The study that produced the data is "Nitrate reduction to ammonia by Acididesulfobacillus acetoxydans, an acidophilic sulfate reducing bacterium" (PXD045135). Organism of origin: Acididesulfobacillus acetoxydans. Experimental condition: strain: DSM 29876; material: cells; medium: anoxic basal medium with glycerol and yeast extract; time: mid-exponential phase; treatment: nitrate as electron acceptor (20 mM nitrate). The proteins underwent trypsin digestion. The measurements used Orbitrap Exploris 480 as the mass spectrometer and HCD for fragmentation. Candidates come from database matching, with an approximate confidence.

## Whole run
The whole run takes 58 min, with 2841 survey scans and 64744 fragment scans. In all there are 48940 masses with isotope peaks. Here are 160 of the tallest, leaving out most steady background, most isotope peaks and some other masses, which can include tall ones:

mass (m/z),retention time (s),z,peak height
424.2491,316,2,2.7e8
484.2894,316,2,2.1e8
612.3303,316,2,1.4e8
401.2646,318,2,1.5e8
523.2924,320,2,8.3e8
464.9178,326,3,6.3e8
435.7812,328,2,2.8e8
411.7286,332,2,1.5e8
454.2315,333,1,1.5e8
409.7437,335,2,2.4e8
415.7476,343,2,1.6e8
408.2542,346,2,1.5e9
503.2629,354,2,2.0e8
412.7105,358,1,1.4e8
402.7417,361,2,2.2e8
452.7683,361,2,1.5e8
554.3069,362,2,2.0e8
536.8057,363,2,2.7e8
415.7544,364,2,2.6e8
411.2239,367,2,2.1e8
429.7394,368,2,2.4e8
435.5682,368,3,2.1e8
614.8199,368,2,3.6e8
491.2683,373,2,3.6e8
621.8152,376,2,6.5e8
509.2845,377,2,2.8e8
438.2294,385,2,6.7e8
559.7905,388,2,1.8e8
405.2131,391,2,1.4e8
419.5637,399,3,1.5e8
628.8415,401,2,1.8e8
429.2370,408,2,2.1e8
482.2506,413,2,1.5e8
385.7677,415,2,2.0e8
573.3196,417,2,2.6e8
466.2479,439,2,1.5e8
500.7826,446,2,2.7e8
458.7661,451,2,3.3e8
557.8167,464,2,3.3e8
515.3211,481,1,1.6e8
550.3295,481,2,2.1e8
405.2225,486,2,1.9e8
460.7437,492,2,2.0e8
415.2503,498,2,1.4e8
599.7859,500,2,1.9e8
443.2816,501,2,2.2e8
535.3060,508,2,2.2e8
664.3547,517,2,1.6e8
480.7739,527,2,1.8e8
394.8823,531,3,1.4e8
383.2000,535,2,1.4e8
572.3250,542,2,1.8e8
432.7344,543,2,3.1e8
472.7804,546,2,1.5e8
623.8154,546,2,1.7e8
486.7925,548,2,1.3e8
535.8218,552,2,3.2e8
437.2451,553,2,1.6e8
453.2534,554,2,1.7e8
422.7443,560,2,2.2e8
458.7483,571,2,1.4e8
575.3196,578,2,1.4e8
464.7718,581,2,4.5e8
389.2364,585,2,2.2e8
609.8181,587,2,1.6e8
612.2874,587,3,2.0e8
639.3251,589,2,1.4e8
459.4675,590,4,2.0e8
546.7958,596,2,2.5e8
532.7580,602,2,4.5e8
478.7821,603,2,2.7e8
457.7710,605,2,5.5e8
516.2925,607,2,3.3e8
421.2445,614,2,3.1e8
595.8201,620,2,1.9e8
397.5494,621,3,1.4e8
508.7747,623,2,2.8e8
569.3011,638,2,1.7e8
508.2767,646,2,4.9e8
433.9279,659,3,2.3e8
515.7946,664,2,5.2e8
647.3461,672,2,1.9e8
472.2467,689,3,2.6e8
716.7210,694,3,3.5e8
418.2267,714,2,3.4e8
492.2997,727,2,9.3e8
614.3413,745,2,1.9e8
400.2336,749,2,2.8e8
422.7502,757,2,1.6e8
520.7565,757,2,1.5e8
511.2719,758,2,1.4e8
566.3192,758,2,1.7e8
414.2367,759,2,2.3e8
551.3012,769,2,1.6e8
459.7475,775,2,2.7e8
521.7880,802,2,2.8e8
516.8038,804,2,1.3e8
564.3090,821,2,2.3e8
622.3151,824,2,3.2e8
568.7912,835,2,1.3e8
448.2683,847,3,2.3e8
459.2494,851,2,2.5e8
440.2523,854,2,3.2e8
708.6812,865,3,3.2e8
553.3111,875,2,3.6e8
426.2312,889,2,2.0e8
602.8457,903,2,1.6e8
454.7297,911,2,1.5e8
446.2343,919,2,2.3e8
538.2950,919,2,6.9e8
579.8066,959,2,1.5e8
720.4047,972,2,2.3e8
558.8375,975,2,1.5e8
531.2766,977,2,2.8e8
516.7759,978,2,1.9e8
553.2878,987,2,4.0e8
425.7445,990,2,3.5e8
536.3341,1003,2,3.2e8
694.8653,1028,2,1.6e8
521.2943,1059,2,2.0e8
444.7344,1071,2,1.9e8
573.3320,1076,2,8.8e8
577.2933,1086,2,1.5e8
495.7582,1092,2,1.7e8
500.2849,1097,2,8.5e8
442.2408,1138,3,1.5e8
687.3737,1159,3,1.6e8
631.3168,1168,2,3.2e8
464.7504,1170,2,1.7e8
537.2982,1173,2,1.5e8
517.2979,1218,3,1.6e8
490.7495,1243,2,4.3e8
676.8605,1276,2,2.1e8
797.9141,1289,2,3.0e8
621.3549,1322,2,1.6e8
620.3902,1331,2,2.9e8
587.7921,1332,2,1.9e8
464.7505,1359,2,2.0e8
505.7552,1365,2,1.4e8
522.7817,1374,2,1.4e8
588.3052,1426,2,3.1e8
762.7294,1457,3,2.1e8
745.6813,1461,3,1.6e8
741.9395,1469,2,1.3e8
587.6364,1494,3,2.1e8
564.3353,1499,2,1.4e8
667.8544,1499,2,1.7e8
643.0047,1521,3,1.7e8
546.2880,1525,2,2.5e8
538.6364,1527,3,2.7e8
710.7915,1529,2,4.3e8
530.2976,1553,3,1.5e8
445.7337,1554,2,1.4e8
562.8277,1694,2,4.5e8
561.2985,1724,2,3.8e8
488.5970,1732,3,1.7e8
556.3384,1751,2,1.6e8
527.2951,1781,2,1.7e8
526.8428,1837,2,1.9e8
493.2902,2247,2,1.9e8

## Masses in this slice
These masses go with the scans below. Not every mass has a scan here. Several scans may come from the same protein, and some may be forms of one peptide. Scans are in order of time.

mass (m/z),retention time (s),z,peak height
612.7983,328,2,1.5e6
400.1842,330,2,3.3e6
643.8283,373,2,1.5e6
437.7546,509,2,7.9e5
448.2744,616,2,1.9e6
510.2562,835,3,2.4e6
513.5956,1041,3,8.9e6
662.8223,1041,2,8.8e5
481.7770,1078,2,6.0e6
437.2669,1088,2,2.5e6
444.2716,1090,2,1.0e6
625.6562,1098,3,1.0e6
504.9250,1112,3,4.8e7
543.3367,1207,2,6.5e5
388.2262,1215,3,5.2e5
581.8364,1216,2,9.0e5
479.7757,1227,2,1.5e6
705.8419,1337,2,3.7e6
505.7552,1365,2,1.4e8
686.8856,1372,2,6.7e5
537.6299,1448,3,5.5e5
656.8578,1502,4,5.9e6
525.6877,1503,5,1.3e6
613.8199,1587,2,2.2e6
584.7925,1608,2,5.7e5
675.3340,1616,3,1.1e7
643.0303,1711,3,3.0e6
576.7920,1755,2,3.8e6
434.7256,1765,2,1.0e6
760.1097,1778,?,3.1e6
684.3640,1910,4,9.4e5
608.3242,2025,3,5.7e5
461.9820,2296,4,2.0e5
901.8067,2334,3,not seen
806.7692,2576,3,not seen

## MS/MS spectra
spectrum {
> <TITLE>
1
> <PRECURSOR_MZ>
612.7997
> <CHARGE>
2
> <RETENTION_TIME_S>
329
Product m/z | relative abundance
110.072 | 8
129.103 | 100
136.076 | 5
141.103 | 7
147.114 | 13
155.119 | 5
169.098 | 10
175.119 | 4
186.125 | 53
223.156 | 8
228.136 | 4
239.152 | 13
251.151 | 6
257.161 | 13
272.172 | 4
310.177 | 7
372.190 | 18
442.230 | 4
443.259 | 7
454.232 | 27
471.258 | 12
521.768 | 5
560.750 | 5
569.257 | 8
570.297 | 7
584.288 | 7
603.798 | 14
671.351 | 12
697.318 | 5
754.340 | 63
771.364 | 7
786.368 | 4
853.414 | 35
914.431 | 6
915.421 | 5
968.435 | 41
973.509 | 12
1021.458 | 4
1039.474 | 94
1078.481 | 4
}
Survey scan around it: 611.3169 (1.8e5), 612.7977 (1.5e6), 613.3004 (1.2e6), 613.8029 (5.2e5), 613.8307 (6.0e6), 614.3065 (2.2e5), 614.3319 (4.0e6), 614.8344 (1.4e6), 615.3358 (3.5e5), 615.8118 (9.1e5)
Proposed sequence: GKADVGQDGSYK
Estimated confidence: almost certain
Fragment ions:
y1 147.114
y2 310.177
y4 454.232
y5 569.257
y6 697.318
y7 754.340
y8 853.414
y9 968.435
y10 1039.474
y11^2 584.288
b2 186.125
b3 257.161
b4 372.190
b5 471.258
b8 771.364
b10 915.421
b11 1078.481
y1-H2O 129.103
y10-H2O 1021.458
b2-NH3 169.098
b3-H2O 239.152
precursor-H2O^2 603.798
Y immonium 136.076

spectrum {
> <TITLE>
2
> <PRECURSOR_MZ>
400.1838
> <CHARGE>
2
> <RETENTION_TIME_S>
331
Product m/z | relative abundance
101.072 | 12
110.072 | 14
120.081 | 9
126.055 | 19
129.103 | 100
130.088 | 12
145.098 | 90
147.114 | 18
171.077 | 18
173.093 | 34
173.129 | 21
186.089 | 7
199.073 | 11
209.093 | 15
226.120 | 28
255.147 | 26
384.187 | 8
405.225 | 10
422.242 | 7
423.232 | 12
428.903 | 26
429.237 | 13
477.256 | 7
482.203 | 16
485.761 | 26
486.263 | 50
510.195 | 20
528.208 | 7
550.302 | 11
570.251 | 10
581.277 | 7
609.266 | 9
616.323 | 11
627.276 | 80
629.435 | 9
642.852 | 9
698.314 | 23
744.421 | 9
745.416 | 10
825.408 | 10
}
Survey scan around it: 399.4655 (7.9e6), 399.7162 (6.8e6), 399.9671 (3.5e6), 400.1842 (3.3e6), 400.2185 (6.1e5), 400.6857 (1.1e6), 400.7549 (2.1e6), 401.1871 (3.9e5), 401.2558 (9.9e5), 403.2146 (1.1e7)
Proposed sequence: TAGGEEHV
Estimated confidence: almost certain
Fragment ions:
y2 255.147
y3 384.187
y5 570.251
y6 627.276
y7 698.314
b2 173.093
y6-H2O 609.266
a2 145.098
int AGG 186.089
H immonium 110.072

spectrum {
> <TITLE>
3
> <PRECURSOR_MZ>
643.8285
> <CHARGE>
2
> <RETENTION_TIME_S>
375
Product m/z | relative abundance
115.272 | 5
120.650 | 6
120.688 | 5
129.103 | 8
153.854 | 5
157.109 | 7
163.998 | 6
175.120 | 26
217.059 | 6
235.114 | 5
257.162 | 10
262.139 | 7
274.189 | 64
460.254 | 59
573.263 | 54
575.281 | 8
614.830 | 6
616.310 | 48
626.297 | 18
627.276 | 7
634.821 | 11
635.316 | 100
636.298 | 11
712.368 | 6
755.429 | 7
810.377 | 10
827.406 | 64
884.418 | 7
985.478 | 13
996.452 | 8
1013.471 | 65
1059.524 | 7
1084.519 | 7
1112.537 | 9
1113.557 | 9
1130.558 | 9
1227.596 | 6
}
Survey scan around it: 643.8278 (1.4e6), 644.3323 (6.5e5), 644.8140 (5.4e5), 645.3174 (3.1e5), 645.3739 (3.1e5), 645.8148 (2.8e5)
Proposed sequence: RALNQEDGEVR
Estimated confidence: almost certain
Fragment ions:
y1 175.120
y2 274.189
y4 460.254
y5 575.281
y10 1130.558
b7 827.406
b9 1013.471
b10 1112.537
y1-H2O 157.109
y2-NH3 257.162
b7-NH3 810.377
b9-NH3 996.452
a9 985.478
precursor-H2O^2 634.821
precursor-NH3^2 635.316

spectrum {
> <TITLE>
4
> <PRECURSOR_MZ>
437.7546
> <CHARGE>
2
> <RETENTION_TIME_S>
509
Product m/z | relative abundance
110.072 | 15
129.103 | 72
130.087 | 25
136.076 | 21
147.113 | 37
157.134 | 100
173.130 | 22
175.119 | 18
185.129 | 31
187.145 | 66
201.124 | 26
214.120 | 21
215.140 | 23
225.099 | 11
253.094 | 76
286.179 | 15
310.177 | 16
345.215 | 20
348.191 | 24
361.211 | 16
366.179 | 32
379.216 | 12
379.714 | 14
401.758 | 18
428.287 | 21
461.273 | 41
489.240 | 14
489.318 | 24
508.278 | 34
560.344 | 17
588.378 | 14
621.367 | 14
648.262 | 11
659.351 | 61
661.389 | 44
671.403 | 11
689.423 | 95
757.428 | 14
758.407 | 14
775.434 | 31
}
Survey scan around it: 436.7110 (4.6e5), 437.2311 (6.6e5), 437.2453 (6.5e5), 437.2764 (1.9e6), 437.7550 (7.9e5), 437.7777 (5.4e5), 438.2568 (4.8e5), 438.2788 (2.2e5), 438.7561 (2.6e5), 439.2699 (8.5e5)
Proposed sequence: VNTVLSNK
Estimated confidence: almost certain
Fragment ions:
y1 147.113
y3 348.191
y4 461.273
y5 560.344
y6 661.389
y7 775.434
b2 214.120
y1-H2O 129.103
y1-NH3 130.087
y7-H2O 757.428
y7-NH3 758.407
y7-H2O^2 379.216

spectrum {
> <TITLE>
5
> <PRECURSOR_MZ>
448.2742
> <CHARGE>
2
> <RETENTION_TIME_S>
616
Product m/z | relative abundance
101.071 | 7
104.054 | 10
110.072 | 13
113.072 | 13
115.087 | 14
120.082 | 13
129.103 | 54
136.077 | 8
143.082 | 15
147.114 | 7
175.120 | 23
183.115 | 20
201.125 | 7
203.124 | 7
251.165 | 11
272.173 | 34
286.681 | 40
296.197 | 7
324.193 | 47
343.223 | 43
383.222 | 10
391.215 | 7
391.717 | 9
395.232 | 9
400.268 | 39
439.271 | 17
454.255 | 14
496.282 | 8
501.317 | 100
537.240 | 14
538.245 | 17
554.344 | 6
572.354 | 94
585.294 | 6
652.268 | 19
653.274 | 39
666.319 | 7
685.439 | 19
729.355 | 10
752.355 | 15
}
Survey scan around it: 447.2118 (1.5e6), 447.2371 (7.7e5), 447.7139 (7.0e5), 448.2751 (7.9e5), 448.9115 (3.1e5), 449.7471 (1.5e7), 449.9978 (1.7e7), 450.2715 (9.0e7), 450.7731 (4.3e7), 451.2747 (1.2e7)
Proposed sequence: [Gln->pyro-Glu]-QVLATKPR
Estimated confidence: almost certain
Fragment ions:
y1 175.120
y2 272.173
y3 400.268
y4 501.317
y4^2 251.165
y5 572.354
y5^2 286.681
y6 685.439
y6^2 343.223
b3 324.193
b4 395.232
b5 496.282
y5-H2O 554.344
a2 183.115
a3 296.197
precursor-H2O^2 439.271
Q immonium 101.071

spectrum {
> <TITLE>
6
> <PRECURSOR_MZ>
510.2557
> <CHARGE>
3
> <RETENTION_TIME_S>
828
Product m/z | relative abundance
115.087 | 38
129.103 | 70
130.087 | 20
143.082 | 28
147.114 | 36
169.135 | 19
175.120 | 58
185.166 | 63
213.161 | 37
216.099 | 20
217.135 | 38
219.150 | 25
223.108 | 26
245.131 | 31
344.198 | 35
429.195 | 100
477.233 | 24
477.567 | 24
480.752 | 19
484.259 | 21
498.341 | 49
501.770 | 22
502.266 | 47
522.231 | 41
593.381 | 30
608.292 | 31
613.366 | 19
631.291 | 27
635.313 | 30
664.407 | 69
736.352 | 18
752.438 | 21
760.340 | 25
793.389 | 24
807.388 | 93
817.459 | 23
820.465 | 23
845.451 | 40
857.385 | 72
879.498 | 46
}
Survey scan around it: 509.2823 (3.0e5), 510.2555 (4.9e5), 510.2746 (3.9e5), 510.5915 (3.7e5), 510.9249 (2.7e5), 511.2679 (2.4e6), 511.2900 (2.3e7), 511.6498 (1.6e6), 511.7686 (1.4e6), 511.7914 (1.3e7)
Proposed sequence: VPFVASAPEAM[Oxidation]HEK
Estimated confidence: highly likely
Fragment ions:
y1 147.114
y5 631.291
y6 760.340
y7 857.385
y7^2 429.195
y13^3 477.233
b3 344.198
y1-H2O 129.103
y1-NH3 130.087
y7-CH4SO 793.389
a2 169.135
int PFVAS 502.266
y13^3 13C 477.567
Probably co-isolated: SYRDLPLR [z=2] - y1 175.120, y4 498.341, b4 522.231, y5 613.366, b5 635.313, b7 845.451

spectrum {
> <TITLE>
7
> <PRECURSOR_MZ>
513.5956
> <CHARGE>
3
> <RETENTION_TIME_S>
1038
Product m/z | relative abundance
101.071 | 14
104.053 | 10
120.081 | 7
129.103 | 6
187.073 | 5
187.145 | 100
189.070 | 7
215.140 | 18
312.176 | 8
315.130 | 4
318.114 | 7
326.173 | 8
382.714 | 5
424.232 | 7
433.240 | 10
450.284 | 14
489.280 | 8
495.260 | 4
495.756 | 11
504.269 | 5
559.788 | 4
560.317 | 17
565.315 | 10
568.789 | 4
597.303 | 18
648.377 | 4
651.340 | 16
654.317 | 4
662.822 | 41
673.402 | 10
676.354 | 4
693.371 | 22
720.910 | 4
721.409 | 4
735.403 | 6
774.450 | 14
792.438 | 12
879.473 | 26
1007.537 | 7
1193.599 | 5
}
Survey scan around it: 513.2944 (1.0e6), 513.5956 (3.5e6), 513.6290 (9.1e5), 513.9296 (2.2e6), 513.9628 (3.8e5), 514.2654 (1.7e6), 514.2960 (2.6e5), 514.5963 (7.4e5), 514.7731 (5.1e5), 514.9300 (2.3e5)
Proposed sequence: TIMGEQSVQDFRK
Estimated confidence: almost certain
Fragment ions:
y3 450.284
y4 565.315
y5 693.371
y6 792.438
y7 879.473
y8 1007.537
y8^2 504.269
y9^2 568.789
y10 1193.599
y10^2 597.303
y11^2 662.822
b2 215.140
y1-H2O 129.103
y8-H2O^2 495.260
y8-NH3^2 495.756
y9-H2O^2 559.788
a2 187.145
int GE 187.073
int MG 189.070
int GEQ 315.130
int MGE 318.114
Q immonium 101.071
M immonium 104.053
F immonium 120.081

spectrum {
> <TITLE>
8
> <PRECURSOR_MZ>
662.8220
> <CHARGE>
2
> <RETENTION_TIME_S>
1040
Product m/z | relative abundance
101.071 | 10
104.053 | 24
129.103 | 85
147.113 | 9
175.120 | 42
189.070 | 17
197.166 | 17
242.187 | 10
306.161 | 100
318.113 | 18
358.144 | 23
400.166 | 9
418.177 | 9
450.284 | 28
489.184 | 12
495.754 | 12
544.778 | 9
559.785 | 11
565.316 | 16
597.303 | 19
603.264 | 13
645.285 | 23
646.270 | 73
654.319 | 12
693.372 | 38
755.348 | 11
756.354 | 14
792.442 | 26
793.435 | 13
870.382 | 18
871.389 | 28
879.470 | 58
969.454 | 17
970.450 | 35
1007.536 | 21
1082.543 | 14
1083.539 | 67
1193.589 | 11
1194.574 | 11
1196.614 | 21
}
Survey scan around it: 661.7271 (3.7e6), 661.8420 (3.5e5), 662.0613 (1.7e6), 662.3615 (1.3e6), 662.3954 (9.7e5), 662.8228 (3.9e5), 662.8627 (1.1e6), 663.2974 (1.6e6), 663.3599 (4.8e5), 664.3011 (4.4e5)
Against scan 7, the neutral mass is about 214.14 Da lighter. The two peak together, so the shorter may have broken off the longer in the ion source. Recurring here: scan 7's y3, y4, y5, y6, y7, y8, y10 and y10^2.
Proposed sequence: MGEQSVQDFRK
Estimated confidence: almost certain
Fragment ions:
y1 147.113
y3 450.284
y4 565.316
y5 693.372
y6 792.442
y7 879.470
y8 1007.536
y10 1193.589
y10^2 597.303
b2 189.070
b3 318.113
y1-H2O 129.103
y8-NH3^2 495.754
y9-H2O^2 559.785
precursor-NH3^2 654.319
Q immonium 101.071
M immonium 104.053

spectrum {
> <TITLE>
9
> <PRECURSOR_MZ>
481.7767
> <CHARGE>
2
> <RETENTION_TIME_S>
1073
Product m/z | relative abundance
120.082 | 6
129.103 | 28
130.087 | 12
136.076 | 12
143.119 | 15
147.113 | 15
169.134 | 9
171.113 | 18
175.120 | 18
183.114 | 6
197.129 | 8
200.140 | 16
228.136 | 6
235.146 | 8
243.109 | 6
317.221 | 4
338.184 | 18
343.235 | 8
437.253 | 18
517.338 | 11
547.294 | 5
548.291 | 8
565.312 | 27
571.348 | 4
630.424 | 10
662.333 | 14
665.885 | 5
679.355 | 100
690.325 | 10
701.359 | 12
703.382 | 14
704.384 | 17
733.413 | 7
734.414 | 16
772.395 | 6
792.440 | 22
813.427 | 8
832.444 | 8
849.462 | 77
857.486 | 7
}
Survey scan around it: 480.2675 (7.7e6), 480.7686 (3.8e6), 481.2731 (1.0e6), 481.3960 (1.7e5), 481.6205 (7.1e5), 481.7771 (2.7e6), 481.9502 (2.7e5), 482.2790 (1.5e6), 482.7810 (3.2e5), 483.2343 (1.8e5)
Proposed sequence: LGINQVYR
Estimated confidence: almost certain
Fragment ions:
y1 175.120
y2 338.184
y3 437.253
y4 565.312
y5 679.355
y6 792.440
y7 849.462
b2 171.113
y4-NH3 548.291
y5-NH3 662.333
a2 143.119
int IN-CO 200.140
int IN 228.136
int NQ 243.109
Y immonium 136.076
Probably co-isolated: IDRENGKISLGLK [z=3] - y1 147.113, y3 317.221, y5 517.338, y6 630.424, b7 813.427

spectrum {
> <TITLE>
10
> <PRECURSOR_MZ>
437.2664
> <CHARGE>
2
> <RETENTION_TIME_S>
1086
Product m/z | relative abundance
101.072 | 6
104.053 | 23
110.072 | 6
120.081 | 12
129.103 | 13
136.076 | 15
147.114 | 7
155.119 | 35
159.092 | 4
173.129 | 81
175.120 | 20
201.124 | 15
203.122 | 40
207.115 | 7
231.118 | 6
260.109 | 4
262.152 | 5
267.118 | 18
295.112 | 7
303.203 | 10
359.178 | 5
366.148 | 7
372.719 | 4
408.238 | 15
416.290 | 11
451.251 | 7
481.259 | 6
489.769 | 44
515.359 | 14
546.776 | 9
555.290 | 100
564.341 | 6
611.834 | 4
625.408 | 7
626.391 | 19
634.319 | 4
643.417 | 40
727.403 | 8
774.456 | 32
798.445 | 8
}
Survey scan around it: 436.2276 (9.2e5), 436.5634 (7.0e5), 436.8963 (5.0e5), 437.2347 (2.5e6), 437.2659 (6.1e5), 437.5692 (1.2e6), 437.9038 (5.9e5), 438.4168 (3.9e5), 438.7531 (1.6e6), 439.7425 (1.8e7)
Proposed sequence: VMQVLGVK
Estimated confidence: almost certain
Fragment ions:
y1 147.114
y3 303.203
y4 416.290
y5 515.359
y6 643.417
y7 774.456
b2 231.118
b3 359.178
y1-H2O 129.103
y6-NH3 626.391
a2 203.122
Q immonium 101.072
M immonium 104.053

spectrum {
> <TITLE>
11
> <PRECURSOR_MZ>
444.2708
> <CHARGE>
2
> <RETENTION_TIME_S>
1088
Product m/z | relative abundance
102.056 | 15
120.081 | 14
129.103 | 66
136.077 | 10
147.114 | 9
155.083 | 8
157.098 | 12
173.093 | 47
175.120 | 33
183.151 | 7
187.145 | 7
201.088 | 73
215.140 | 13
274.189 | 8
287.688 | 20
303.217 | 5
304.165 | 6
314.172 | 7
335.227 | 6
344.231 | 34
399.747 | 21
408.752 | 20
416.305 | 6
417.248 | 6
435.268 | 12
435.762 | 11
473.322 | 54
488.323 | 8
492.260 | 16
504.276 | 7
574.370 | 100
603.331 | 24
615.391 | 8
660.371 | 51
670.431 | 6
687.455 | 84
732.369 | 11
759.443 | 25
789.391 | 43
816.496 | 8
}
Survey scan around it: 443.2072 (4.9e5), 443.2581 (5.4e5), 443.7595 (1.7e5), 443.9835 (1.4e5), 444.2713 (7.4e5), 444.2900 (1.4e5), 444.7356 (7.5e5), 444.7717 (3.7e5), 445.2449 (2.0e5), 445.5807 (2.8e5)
Proposed sequence: AELTGIKR
Estimated confidence: almost certain
Fragment ions:
y1 175.120
y2 303.217
y4 473.322
y5 574.370
y5^2 287.688
y6 687.455
y6^2 344.231
y7 816.496
y7^2 408.752
b2 201.088
b3 314.172
y6-NH3 670.431
y6-H2O^2 335.227
y7-H2O^2 399.747
a2 173.093
precursor-H2O^2 435.268
precursor-NH3^2 435.762
int LT-CO 187.145
int LT 215.140
E immonium 102.056

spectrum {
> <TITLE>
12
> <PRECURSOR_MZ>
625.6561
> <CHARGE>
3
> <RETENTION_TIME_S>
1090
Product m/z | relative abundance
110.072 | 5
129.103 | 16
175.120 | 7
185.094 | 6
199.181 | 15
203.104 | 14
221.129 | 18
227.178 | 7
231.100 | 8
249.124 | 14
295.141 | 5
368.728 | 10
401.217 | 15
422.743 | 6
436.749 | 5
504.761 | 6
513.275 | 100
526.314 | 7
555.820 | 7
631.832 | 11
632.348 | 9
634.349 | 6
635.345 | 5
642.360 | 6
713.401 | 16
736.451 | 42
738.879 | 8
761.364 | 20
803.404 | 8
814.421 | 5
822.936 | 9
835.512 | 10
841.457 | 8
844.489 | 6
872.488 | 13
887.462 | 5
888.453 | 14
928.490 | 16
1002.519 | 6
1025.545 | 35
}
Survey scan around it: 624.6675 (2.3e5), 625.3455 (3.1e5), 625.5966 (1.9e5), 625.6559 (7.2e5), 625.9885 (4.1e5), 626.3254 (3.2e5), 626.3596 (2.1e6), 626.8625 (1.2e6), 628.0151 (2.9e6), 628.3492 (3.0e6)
Proposed sequence: TEW[Dioxidation]YNEGKVPLHTLR
Estimated confidence: less likely
Fragment ions:
y1 175.120
y4 526.314
y6 736.451
y6^2 368.728
y7 835.512
y13^2 822.936
y14^2 887.462
b2 231.100
y13-NH3^2 814.421
a2 203.104
H immonium 110.072

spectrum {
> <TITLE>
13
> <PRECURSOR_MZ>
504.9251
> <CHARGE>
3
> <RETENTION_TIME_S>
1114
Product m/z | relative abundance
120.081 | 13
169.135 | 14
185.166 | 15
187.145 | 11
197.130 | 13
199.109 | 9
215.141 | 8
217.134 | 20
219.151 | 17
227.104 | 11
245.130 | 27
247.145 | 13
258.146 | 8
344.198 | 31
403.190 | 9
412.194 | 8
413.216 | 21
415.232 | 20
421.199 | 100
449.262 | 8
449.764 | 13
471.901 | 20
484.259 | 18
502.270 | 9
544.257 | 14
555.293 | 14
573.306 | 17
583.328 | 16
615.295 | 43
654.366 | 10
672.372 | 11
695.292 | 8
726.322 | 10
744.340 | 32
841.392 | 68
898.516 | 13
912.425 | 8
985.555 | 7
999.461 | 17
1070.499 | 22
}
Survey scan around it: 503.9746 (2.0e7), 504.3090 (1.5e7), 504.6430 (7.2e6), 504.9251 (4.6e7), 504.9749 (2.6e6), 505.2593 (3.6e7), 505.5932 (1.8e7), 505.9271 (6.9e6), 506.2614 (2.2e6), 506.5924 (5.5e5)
Relative to scan 6, this peptide measures about 15.99 Da lighter. Shared peaks include scan 6's b3. Moved by the same mass, divided by the ion's charge: that scan's y5 to 615.295, y6 to 744.340, y7 to 841.392, y7^2 to 421.199, y13^3 to 471.901.
Proposed sequence: VPFVASAPEAMHEK
Estimated confidence: almost certain
Fragment ions:
y3 413.216
y4 544.257
y5 615.295
y6 744.340
y7 841.392
y7^2 421.199
y8 912.425
y9 999.461
y10 1070.499
y13^3 471.901
b2 197.130
b3 344.198
b7 672.372
y2-H2O 258.146
y6-H2O 726.322
y7-H2O^2 412.194
b6-H2O 583.328
b7-H2O 654.366
a2 169.135
int PE-CO 199.109
int PF-CO 217.134
int FV-CO 219.151
int PE 227.104
int PF 245.130
int FV 247.145
int PFVAS 502.270
int PFVASA 573.306
F immonium 120.081

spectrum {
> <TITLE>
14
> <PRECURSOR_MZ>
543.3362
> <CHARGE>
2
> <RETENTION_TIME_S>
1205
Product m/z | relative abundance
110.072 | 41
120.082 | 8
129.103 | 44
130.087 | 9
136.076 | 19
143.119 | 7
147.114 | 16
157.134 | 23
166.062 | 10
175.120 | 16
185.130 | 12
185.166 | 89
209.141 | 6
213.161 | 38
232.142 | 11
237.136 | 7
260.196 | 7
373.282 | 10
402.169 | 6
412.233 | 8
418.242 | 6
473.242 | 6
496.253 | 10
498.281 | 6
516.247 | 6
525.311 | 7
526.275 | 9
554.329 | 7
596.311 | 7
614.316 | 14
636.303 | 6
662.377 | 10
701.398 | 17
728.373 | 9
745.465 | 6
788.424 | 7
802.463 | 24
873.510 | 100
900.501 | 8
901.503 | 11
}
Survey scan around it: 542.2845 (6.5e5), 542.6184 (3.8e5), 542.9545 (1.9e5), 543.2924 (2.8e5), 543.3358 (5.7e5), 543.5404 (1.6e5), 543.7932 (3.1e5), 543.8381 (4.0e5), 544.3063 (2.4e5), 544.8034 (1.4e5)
Proposed sequence: VIAGGTDVLIK
Estimated confidence: almost certain
Fragment ions:
y1 147.114
y2 260.196
y3 373.282
y8 802.463
y9 873.510
b2 213.161
b7 614.316
y1-H2O 129.103
y1-NH3 130.087
b7-H2O 596.311
a2 185.166
int IA-CO 157.134
int IA 185.130

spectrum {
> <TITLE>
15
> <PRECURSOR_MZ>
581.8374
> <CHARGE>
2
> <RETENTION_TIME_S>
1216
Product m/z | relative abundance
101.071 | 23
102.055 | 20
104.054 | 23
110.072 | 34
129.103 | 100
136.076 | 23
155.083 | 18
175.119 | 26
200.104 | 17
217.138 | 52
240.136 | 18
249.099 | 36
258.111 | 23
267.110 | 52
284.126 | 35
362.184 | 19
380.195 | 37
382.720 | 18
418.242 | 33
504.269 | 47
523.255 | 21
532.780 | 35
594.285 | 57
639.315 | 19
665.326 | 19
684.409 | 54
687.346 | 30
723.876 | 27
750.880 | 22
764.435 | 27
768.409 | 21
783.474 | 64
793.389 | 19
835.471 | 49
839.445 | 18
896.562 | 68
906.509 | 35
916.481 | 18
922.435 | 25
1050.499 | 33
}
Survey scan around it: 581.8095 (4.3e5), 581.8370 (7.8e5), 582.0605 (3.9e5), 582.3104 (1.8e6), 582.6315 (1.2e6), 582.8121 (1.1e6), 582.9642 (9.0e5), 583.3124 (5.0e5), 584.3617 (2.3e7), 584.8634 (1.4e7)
Proposed sequence: EHLVAELVPR
Estimated confidence: highly likely
Fragment ions:
y1 175.119
y6 684.409
y7 783.474
y8 896.562
b2 267.110
b3 380.195
b2-H2O 249.099
b3-H2O 362.184
a1 102.055
H immonium 110.072

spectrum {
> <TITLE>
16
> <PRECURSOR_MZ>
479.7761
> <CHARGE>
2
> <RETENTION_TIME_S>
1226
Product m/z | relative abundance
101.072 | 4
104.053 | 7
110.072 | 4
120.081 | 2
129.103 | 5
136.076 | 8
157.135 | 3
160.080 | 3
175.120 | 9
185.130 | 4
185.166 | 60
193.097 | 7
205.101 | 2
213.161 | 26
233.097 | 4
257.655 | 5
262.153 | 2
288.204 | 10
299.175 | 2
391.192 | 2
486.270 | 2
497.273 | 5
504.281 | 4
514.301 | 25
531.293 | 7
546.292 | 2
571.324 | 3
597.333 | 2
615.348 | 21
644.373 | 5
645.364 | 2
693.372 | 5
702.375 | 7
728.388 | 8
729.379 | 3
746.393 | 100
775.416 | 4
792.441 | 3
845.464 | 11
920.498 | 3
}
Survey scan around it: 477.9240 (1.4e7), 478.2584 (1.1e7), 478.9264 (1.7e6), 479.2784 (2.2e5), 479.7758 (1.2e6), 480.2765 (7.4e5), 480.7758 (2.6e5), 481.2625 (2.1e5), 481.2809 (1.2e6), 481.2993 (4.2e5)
Proposed sequence: LVMTPELR
Estimated confidence: almost certain
Fragment ions:
y1 175.120
y2 288.204
y4 514.301
y4^2 257.655
y5 615.348
y6 746.393
y7 845.464
b2 213.161
y4-NH3 497.273
y5-H2O 597.333
y5-H2O^2 299.175
a2 185.166
int MT-CO 205.101
int MT 233.097
M immonium 104.053

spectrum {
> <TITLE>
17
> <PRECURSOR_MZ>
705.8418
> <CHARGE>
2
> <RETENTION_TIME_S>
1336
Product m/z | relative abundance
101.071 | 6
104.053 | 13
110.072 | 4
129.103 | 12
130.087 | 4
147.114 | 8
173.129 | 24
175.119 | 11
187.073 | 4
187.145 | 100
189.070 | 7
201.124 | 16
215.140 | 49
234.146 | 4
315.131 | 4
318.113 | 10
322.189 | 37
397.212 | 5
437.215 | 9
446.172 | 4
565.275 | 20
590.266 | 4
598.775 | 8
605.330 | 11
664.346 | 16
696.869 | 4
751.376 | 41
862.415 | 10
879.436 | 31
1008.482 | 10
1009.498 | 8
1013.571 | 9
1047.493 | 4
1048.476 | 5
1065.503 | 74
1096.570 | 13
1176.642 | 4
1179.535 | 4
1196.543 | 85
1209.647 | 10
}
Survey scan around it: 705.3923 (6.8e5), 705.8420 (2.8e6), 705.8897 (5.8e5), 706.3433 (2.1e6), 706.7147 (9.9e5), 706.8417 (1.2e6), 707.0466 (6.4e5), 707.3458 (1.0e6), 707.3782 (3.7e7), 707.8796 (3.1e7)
Compared with scan 7, the neutral mass is about 128.10 Da lighter. The peaks in common include that scan's b2. Shifted by that mass: that scan's y3 to 322.189 (y2 here), y4 to 437.215 (y3 here), y5 to 565.275 (y4 here), y6 to 664.346 (y5 here), y7 to 751.376 (y6 here).
Proposed sequence: TIMGEQSVQDFR
Estimated confidence: almost certain
Fragment ions:
y1 175.119
y2 322.189
y3 437.215
y4 565.275
y5 664.346
y6 751.376
y7 879.436
y8 1008.482
y9 1065.503
y10 1196.543
y10^2 598.775
b2 215.140
y7-NH3 862.415
y9-H2O 1047.493
y9-NH3 1048.476
y10-NH3^2 590.266
a2 187.145
int GE 187.073
int MG 189.070
int GEQ 315.131
int MGE 318.113
int MGEQ 446.172
Q immonium 101.071
M immonium 104.053
Probably co-isolated: TVLSIDRLDYSK [z=2] - y1 147.114, b2 201.124, y2 234.146, y3 397.212, b9 1013.571, y9 1096.570, y10 1209.647

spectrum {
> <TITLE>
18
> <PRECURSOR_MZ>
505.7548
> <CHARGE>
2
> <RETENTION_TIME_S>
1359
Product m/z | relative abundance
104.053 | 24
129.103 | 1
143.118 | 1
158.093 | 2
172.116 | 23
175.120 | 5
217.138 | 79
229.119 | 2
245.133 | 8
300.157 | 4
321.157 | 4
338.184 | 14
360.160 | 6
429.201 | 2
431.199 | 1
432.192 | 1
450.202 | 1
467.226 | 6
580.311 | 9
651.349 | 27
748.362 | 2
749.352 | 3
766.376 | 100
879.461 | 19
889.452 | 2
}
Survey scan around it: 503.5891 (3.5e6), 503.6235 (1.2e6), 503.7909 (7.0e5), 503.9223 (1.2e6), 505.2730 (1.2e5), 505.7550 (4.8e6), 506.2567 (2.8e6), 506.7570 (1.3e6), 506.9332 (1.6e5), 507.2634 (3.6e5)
Proposed sequence: MIDALEYR
Estimated confidence: almost certain
Fragment ions:
y1 175.120
y2 338.184
y3 467.226
y4 580.311
y5 651.349
y6 766.376
y7 879.461
b2 245.133
b3 360.160
b4 431.199
y1-NH3 158.093
y2-NH3 321.157
y3-NH3 450.202
y6-H2O 748.362
y6-NH3 749.352
a2 217.138
int ID 229.119
int IDA 300.157
int DALE 429.201
M immonium 104.053

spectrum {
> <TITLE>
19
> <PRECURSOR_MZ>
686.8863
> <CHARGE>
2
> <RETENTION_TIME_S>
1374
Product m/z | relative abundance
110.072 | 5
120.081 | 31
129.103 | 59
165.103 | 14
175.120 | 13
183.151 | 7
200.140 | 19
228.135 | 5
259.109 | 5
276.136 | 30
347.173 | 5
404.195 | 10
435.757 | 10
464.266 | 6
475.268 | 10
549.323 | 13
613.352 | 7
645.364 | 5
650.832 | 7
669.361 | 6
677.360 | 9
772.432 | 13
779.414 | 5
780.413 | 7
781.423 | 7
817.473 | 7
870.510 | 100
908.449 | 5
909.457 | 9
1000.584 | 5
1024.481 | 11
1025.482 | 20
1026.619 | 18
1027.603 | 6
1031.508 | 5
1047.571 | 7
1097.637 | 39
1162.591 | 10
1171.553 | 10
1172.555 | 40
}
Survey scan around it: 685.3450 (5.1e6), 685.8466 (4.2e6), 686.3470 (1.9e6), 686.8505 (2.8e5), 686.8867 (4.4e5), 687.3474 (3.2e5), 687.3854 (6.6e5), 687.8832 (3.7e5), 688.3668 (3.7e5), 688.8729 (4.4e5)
Proposed sequence: FQAGVPKVEIER
Estimated confidence: almost certain
Fragment ions:
y1 175.120
y5 645.364
y7 870.510
y7^2 435.757
y10 1097.637
y10^2 549.323
y11^2 613.352
b2 276.136
b3 347.173
b4 404.195
b2-NH3 259.109
int AGV 228.135
F immonium 120.081

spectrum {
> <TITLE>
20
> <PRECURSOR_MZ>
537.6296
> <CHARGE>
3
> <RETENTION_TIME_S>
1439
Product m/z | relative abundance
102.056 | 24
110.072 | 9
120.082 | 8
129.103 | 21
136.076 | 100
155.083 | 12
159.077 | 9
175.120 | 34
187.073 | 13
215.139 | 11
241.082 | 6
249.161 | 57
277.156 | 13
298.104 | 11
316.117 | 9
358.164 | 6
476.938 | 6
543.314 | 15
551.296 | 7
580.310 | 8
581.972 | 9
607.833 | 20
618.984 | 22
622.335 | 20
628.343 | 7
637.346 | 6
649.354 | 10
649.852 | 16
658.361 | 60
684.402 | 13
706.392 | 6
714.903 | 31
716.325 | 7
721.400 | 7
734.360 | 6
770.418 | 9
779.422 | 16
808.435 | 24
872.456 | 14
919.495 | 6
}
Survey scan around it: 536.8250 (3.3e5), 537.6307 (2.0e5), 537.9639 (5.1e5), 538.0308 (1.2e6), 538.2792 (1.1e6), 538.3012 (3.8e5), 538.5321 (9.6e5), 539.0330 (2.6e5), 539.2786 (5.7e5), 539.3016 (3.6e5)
Proposed sequence: EYREHLVAELVPR
Estimated confidence: highly likely
Fragment ions:
y1 175.120
y6 684.402
b5^2 358.164
a1 102.056
H immonium 110.072
Y immonium 136.076
Probably co-isolated: GPISVAFAASR [z=2] - b2 155.083, y5 551.296, y6 622.335, y7 721.400, y8 808.435

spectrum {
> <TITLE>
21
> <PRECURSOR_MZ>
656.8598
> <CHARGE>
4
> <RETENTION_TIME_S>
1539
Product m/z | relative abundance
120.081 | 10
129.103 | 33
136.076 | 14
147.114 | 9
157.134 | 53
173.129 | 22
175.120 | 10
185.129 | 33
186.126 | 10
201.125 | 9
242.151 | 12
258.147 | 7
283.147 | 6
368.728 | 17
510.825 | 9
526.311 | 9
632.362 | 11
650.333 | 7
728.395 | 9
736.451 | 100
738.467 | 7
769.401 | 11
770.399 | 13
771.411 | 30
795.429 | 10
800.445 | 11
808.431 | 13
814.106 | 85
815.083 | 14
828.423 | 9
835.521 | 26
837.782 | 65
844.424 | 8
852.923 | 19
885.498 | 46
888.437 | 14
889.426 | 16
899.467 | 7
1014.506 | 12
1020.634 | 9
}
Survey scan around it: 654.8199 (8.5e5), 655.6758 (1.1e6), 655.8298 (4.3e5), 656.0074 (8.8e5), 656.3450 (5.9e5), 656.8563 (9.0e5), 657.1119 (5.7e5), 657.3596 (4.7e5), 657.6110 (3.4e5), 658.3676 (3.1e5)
Proposed sequence: LAGAEIARTEWYNEGKVPLHTLR
Estimated confidence: almost certain
Fragment ions:
y1 175.120
y4 526.311
y6 736.451
y6^2 368.728
y7 835.521
y9 1020.634
y9^2 510.825
y11^2 632.362
y18^3 728.395
y19^3 771.411
y21^3 814.106
y22^3 837.782
b2 185.129
b3 242.151
y3-H2O^2 186.126
a2 157.134
Y immonium 136.076

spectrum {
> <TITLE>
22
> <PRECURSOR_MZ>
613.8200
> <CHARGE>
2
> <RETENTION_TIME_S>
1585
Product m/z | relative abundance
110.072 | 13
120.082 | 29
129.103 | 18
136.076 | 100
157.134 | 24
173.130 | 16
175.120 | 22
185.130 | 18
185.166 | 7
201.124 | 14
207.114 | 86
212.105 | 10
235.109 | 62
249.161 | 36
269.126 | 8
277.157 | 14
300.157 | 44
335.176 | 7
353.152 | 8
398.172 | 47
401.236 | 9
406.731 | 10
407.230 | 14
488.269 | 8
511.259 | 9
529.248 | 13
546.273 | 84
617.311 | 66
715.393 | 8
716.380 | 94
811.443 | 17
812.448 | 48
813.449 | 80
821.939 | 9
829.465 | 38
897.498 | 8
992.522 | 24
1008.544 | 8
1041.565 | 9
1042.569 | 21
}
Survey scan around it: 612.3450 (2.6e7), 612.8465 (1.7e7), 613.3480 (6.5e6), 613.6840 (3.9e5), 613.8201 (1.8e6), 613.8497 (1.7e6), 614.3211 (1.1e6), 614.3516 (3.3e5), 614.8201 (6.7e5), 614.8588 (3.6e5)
Proposed sequence: SFYIVAPNGMK
Estimated confidence: almost certain
Fragment ions:
y3 335.176
y5 546.273
y6 617.311
y7 716.380
y8 829.465
y9 992.522
b2 235.109
b3 398.172
b4 511.259
y1-H2O 129.103
y5-NH3 529.248
a2 207.114
int PN 212.105
int YI-CO 249.161
int PNG 269.126
int YI 277.157
F immonium 120.082
Y immonium 136.076

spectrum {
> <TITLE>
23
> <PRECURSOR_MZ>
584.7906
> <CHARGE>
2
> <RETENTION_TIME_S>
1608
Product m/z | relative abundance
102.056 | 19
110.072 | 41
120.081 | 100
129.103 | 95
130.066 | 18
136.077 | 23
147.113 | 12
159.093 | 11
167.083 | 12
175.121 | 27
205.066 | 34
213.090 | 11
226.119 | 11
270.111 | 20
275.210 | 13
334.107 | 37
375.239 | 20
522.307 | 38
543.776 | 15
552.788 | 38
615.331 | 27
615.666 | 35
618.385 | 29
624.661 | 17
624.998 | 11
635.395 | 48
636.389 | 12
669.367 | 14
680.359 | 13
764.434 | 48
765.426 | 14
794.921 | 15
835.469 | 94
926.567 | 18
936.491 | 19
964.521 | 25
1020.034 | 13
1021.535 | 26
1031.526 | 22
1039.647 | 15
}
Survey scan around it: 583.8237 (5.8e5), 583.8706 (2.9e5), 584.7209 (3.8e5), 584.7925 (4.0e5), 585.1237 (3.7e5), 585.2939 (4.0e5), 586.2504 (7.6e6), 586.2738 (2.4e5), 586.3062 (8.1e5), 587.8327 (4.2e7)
Proposed sequence: M[Oxidation]GEAELFSIR
Estimated confidence: almost certain
Fragment ions:
y1 175.121
y3 375.239
y4 522.307
y5 635.395
y6 764.434
y7 835.469
y8 964.521
y9 1021.535
b2 205.066
b3 334.107
b3-CH4SO 270.111
precursor-CH4SO^2 552.788
E immonium 102.056
F immonium 120.081

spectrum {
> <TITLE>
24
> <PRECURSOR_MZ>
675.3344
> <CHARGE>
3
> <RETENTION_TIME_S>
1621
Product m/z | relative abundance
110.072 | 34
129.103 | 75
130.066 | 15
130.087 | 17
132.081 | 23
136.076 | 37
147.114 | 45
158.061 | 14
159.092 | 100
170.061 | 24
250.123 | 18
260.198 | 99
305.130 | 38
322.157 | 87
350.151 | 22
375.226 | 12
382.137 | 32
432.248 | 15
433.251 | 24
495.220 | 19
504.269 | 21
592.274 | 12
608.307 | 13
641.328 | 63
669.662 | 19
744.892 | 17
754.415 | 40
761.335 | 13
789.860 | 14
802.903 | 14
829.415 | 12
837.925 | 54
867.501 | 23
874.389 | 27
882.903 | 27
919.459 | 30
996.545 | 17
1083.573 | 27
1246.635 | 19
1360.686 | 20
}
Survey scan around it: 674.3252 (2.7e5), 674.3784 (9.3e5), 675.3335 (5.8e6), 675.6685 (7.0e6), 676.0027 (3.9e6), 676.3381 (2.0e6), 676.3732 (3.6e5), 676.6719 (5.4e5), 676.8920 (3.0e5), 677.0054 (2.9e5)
Proposed sequence: WYADKNYSELLHEDLK
Estimated confidence: almost certain
Fragment ions:
y1 147.114
y2 260.198
y3 375.226
y4 504.269
y5 641.328
y6 754.415
y7 867.501
y8 996.545
y9 1083.573
y10 1246.635
y11 1360.686
y12^2 744.892
y14^2 837.925
y15^2 919.459
b2 350.151
b14^2 882.903
y1-H2O 129.103
y1-NH3 130.087
y14-NH3^2 829.415
b6-NH3 761.335
b14-NH3^2 874.389
a2 322.157
precursor-NH3^3 669.662
int HED 382.137
int LHED 495.220
H immonium 110.072
Y immonium 136.076
W immonium 159.092

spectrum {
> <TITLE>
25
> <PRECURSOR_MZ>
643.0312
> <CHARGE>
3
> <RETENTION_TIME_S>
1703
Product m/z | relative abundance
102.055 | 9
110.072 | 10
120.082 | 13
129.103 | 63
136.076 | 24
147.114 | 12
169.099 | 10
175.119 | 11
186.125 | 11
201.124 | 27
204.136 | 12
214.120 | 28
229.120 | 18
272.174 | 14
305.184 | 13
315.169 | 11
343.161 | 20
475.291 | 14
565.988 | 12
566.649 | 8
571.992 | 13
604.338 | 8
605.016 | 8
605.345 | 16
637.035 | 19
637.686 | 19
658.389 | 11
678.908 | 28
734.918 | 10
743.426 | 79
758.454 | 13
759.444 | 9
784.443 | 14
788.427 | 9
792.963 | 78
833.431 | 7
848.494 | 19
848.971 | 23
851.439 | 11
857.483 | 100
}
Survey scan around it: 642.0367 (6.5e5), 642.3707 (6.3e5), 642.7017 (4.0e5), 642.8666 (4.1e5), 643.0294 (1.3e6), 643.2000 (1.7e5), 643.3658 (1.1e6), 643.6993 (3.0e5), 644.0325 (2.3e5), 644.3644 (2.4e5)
Proposed sequence: GGVEVENLRKQLEGLTGK
Estimated confidence: almost certain
Fragment ions:
y1 147.114
y2 204.136
y3 305.184
y5 475.291
y6 604.338
y12^2 678.908
y13^2 743.426
y14^2 792.963
y15^2 857.483
y15^3 571.992
y16^3 605.016
b3 214.120
b4 343.161
y1-H2O 129.103
y4-NH3^2 201.124
y13-NH3^2 734.918
y14-NH3^2 784.443
y15-NH3^2 848.971
a3 186.125
a4 315.169
int VE 229.120
E immonium 102.055
y16^3 13C 605.345

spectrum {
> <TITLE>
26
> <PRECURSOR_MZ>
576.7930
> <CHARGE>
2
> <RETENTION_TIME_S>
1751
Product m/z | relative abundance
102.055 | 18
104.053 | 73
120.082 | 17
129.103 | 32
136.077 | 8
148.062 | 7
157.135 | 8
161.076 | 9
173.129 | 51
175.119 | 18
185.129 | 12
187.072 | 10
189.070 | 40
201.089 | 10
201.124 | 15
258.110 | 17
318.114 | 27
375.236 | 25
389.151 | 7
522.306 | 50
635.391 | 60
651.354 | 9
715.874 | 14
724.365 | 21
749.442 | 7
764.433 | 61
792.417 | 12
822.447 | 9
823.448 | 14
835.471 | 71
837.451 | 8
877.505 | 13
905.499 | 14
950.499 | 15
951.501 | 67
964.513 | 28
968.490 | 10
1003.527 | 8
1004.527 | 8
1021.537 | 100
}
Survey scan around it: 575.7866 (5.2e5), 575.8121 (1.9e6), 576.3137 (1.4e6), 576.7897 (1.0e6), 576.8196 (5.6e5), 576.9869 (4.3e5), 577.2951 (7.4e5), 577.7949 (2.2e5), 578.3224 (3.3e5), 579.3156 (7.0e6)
Against scan 23, the neutral mass is about 16.00 Da lighter. Shared peaks include that scan's y1, y3, y4, y5, y6, y7, y8 and y9. Moved by the same mass: scan 23's b2 to 189.070, b3 to 318.114.
Proposed sequence: MGEAELFSIR
Estimated confidence: almost certain
Fragment ions:
y1 175.119
y3 375.236
y4 522.306
y5 635.391
y6 764.433
y7 835.471
y8 964.513
y9 1021.537
b2 189.070
b3 318.114
b4 389.151
y9-H2O 1003.527
a2 161.076
int SI-CO 173.129
int GE 187.072
int EA 201.089
int SI 201.124
int GEA 258.110
E immonium 102.055
M immonium 104.053
F immonium 120.082
y9-H2O 13C 1004.527

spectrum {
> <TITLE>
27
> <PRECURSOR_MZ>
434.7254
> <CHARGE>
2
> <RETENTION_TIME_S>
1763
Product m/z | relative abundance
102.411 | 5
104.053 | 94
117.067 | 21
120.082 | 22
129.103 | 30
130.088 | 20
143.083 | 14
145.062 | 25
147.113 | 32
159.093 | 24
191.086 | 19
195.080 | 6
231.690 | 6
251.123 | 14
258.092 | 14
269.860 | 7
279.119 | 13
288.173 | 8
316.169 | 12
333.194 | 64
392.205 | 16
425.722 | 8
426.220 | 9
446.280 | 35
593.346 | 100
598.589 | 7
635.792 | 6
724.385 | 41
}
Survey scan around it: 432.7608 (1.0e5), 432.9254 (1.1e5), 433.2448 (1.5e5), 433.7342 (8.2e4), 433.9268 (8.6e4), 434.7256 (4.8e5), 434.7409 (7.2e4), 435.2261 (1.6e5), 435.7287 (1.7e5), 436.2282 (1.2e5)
Proposed sequence: GSMFLWK
Estimated confidence: almost certain
Fragment ions:
y1 147.113
y2 333.194
y3 446.280
y4 593.346
y5 724.385
b2 145.062
y1-H2O 129.103
y1-NH3 130.088
y2-NH3 316.169
b3-H2O 258.092
a2 117.067
precursor-H2O^2 425.722
int MF-CO 251.123
int MF 279.119
M immonium 104.053
F immonium 120.082
W immonium 159.093

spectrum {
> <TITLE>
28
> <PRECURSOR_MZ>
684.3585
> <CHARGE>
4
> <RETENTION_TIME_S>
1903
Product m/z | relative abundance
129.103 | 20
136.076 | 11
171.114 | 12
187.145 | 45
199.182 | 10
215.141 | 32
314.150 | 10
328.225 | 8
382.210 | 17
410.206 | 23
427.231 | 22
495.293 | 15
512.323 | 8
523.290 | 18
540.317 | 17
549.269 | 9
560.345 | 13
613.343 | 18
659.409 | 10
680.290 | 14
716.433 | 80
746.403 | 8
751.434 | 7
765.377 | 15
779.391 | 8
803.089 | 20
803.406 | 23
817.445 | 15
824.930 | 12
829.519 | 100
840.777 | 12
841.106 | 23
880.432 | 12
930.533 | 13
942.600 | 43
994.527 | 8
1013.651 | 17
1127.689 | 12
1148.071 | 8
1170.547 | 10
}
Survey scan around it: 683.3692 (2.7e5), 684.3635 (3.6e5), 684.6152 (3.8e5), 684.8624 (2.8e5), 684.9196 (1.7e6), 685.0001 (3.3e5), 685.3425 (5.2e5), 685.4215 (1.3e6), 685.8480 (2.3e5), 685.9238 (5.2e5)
Proposed sequence: TLILGEDSKEPYSDQKLADLLTER
Estimated confidence: highly likely
Fragment ions:
y6 746.403
y7 817.445
y8 930.533
y14^2 824.930
y20^3 765.377
y22^3 840.777
b2 215.141
b3 328.225
y15-H2O^2 880.432
a2 187.145
Y immonium 136.076
y22^3 13C 841.106
Probably co-isolated: LGANAILGVSLAAAK [z=2] - b2 171.114, b5 427.231, b6 540.317, y6 560.345, y7 659.409, y8 716.433, y9 829.519, y10 942.600, y12 1127.689

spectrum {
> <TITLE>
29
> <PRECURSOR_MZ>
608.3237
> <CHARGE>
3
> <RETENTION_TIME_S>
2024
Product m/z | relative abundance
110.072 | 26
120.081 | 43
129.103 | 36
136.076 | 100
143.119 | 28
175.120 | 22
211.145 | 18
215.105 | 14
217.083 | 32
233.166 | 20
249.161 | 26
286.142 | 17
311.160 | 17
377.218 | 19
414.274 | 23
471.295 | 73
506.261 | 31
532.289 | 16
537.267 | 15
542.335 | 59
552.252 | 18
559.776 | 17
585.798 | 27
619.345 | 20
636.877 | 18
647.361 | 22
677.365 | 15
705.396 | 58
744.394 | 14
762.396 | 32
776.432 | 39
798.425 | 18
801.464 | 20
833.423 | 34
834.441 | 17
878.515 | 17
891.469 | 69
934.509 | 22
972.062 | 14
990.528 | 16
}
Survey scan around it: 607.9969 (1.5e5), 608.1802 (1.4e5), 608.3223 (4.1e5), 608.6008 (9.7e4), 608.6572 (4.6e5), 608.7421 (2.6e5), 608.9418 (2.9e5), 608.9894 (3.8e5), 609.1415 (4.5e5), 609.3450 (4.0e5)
Proposed sequence: FGLM[Oxidation]SPLAVDAYAGPGLK
Estimated confidence: almost certain
Fragment ions:
y4 414.274
y5 471.295
y6 542.335
y7 705.396
y8 776.432
y9 891.469
y10 990.528
b5 552.252
b7 762.396
b8 833.423
y1-H2O 129.103
y15-H2O^2 744.394
int PL 211.145
int VD 215.105
int AVD 286.142
F immonium 120.081
Y immonium 136.076

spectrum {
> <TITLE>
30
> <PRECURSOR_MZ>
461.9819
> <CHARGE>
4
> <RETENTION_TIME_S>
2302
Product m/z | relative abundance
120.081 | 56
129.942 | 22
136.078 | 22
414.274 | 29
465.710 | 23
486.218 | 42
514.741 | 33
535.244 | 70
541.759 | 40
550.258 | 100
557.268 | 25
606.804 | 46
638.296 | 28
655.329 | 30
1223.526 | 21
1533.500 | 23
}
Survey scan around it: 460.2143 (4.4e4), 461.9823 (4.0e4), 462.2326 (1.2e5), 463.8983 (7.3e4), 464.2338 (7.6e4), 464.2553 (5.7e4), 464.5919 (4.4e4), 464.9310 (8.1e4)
Proposed sequence: FGLMSPLAVDAYAGPGLK + a calcium ion in place of two protons (+37.947 Da) (site open)
Estimated confidence: about even
Fragment ions:
y4 414.274
y10^2 514.741
y11^2 550.258
y12^2 606.804
y13^2 655.329
F immonium 120.081
Y immonium 136.078

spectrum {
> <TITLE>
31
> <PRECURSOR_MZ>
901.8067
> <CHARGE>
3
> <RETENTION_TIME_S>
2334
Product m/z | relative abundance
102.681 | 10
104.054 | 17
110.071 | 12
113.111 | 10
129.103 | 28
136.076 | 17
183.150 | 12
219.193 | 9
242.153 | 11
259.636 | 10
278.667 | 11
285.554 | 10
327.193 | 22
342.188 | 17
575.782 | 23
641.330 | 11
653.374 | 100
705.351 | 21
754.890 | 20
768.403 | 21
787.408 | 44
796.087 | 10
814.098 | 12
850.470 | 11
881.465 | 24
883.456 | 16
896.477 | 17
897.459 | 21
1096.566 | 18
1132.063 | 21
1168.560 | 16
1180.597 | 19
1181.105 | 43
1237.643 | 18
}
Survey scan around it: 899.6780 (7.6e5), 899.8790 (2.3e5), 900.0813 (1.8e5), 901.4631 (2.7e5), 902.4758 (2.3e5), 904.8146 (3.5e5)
Proposed sequence: ERGAAPAEVESALQVVQSLDPPGVGAR
Estimated confidence: highly likely
Fragment ions:
y6^2 278.667
y7 653.374
y7^2 327.193
y8 768.403
y11 1096.566
y24^2 1181.105
b9 881.465
b12 1168.560
b13^2 641.330
b14^2 705.351
b15^2 754.890
b12-H2O^2 575.782

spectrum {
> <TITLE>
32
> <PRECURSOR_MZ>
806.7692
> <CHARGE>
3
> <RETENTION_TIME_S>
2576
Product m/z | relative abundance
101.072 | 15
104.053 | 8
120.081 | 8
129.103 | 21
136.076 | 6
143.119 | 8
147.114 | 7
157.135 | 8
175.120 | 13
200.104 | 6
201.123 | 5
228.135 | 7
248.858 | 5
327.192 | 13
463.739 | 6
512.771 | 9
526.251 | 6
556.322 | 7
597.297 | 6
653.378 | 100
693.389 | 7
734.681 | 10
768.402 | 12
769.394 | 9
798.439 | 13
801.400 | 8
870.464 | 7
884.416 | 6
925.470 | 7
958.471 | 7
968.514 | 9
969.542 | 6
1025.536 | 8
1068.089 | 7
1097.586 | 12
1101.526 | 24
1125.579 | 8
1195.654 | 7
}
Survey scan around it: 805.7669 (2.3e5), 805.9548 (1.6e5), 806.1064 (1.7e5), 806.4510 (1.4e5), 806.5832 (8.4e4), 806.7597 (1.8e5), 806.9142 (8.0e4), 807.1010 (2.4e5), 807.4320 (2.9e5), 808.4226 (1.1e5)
Relative to scan 31, the neutral mass is about 285.11 Da lighter. Shared peaks include scan 31's y7, y7^2 and y8.
Proposed sequence: GAAPAEVESALQVVQSLDPPGVGAR
Estimated confidence: highly likely
Fragment ions:
y1 175.120
y6 556.322
y7 653.378
y7^2 327.192
y8 768.402
y10 968.514
y12 1195.654
b3 200.104
a2 101.072
int SL 201.123
int QV 228.135
int PAEVE 526.251

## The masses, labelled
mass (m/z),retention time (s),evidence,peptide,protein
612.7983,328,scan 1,GKADVGQDGSYK,Lipoprotein (A0A8S0W9P8)
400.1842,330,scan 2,TAGGEEHV,CO dehydrogenase flavoprotein C-terminal domain (A0A8S0W5B7)
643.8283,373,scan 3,RALNQEDGEVR,DNA-directed RNA polymerase (A0A8S0XUS4)
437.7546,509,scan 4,VNTVLSNK,Flagellar protein FliL (A0A8S0WHW7)
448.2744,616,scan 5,[Gln->pyro-Glu]-QVLATKPR,"Uncharacterized ArCR, COG2043 (A0A8S0Y2D8)"
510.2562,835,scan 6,VPFVASAPEAM[Oxidation]HEK,Carbon monoxide dehydrogenase (A0A8S0WZ83)
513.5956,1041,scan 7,TIMGEQSVQDFRK,Arsenite methyltransferase (A0A8S0Y0Q8)
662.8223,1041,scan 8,MGEQSVQDFRK,Arsenite methyltransferase (A0A8S0Y0Q8)
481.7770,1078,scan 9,LGINQVYR,DNA-directed RNA polymerase (A0A8S0XUS4)
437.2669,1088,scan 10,VMQVLGVK,Purine nucleoside phosphorylase (A0A8S0W8U4)
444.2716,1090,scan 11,AELTGIKR,CO dehydrogenase flavoprotein C-terminal domain (A0A8S0W5B7)
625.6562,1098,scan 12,TEW[Dioxidation]YNEGKVPLHTLR (only a guess),"rpsC, if the peptide is right"
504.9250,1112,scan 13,VPFVASAPEAMHEK,Carbon monoxide dehydrogenase (A0A8S0WZ83)
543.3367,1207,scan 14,VIAGGTDVLIK,CO dehydrogenase flavoprotein C-terminal domain (A0A8S0W5B7)
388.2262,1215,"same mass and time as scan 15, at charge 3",EHLVAELVPR,CO dehydrogenase flavoprotein C-terminal domain (A0A8S0W5B7)
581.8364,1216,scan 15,EHLVAELVPR,CO dehydrogenase flavoprotein C-terminal domain (A0A8S0W5B7)
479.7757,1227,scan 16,LVMTPELR,DNA-directed RNA polymerase (A0A8S0XUS4)
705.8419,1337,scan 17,TIMGEQSVQDFR,Arsenite methyltransferase (A0A8S0Y0Q8)
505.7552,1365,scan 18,MIDALEYR,Carbon monoxide dehydrogenase (A0A8S0WZ83)
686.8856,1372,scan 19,FQAGVPKVEIER,rpsC
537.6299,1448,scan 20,EYREHLVAELVPR,CO dehydrogenase flavoprotein C-terminal domain (A0A8S0W5B7)
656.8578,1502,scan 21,LAGAEIARTEWYNEGKVPLHTLR,rpsC
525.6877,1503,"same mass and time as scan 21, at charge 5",LAGAEIARTEWYNEGKVPLHTLR,rpsC
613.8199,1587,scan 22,SFYIVAPNGMK,Lipoprotein (A0A8S0W9P8)
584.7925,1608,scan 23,M[Oxidation]GEAELFSIR,CO dehydrogenase flavoprotein C-terminal domain (A0A8S0W5B7)
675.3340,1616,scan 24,WYADKNYSELLHEDLK,rpsC
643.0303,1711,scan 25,GGVEVENLRKQLEGLTGK,rpsC
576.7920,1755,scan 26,MGEAELFSIR,CO dehydrogenase flavoprotein C-terminal domain (A0A8S0W5B7)
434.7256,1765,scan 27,GSMFLWK,Arsenite methyltransferase (A0A8S0Y0Q8)
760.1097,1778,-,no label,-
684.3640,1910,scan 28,TLILGEDSKEPYSDQKLADLLTER,DNA-directed RNA polymerase (A0A8S0XUS4)
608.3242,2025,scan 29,FGLM[Oxidation]SPLAVDAYAGPGLK,Carbon monoxide dehydrogenase (A0A8S0WZ83)
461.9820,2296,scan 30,"FGLMSPLAVDAYAGPGLK, carrying a calcium ion in place of two protons (+37.947 Da) at an undetermined site (only a guess)","Carbon monoxide dehydrogenase (A0A8S0WZ83), if the peptide is right"
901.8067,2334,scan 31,ERGAAPAEVESALQVVQSLDPPGVGAR,DNA-directed RNA polymerase (A0A8S0XUS4)
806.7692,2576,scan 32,GAAPAEVESALQVVQSLDPPGVGAR,DNA-directed RNA polymerase (A0A8S0XUS4)

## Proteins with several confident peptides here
- Scans 1 and 22: 2 peptides of Lipoprotein (DEACI_0822, A0A8S0W9P8). These scans cover residues 135-157 of its 282 residues.
- Scans 2, 11, 14, 15, 20, 23 and 26: 6 peptides of CO dehydrogenase flavoprotein C-terminal domain (DEACI_0300, A0A8S0W5B7). These scans cover residues 28-38, 44-53, 56-63, 267-279 and 287-294 of its 294 residues.
- Scans 3, 9, 16, 28, 31 and 32: 6 peptides of DNA-directed RNA polymerase (DEACI_0314, A0A8S0XUS4). These scans cover residues 15-22, 154-180, 281-299 and 407-430 of its 457 residues.
- Scans 6, 13, 18 and 29: 3 peptides of Carbon monoxide dehydrogenase (DEACI_1305, A0A8S0WZ83). These scans cover residues 505-522, 572-585 and 643-650 of its 672 residues. Scan 30 may belong here too.
- Scans 7, 8, 17 and 27: 4 peptides of Arsenite methyltransferase (DEACI_2790, A0A8S0Y0Q8). These scans cover residues 110-116 and 167-179 of its 209 residues.
- Scans 19, 21, 24 and 25: 4 peptides of Small ribosomal subunit protein uS3 (rpsC, A0A8S0XVA3). These scans cover residues 22-37, 47-58, 79-96 and 156-178 of its 219 residues. Scan 12 may belong here too.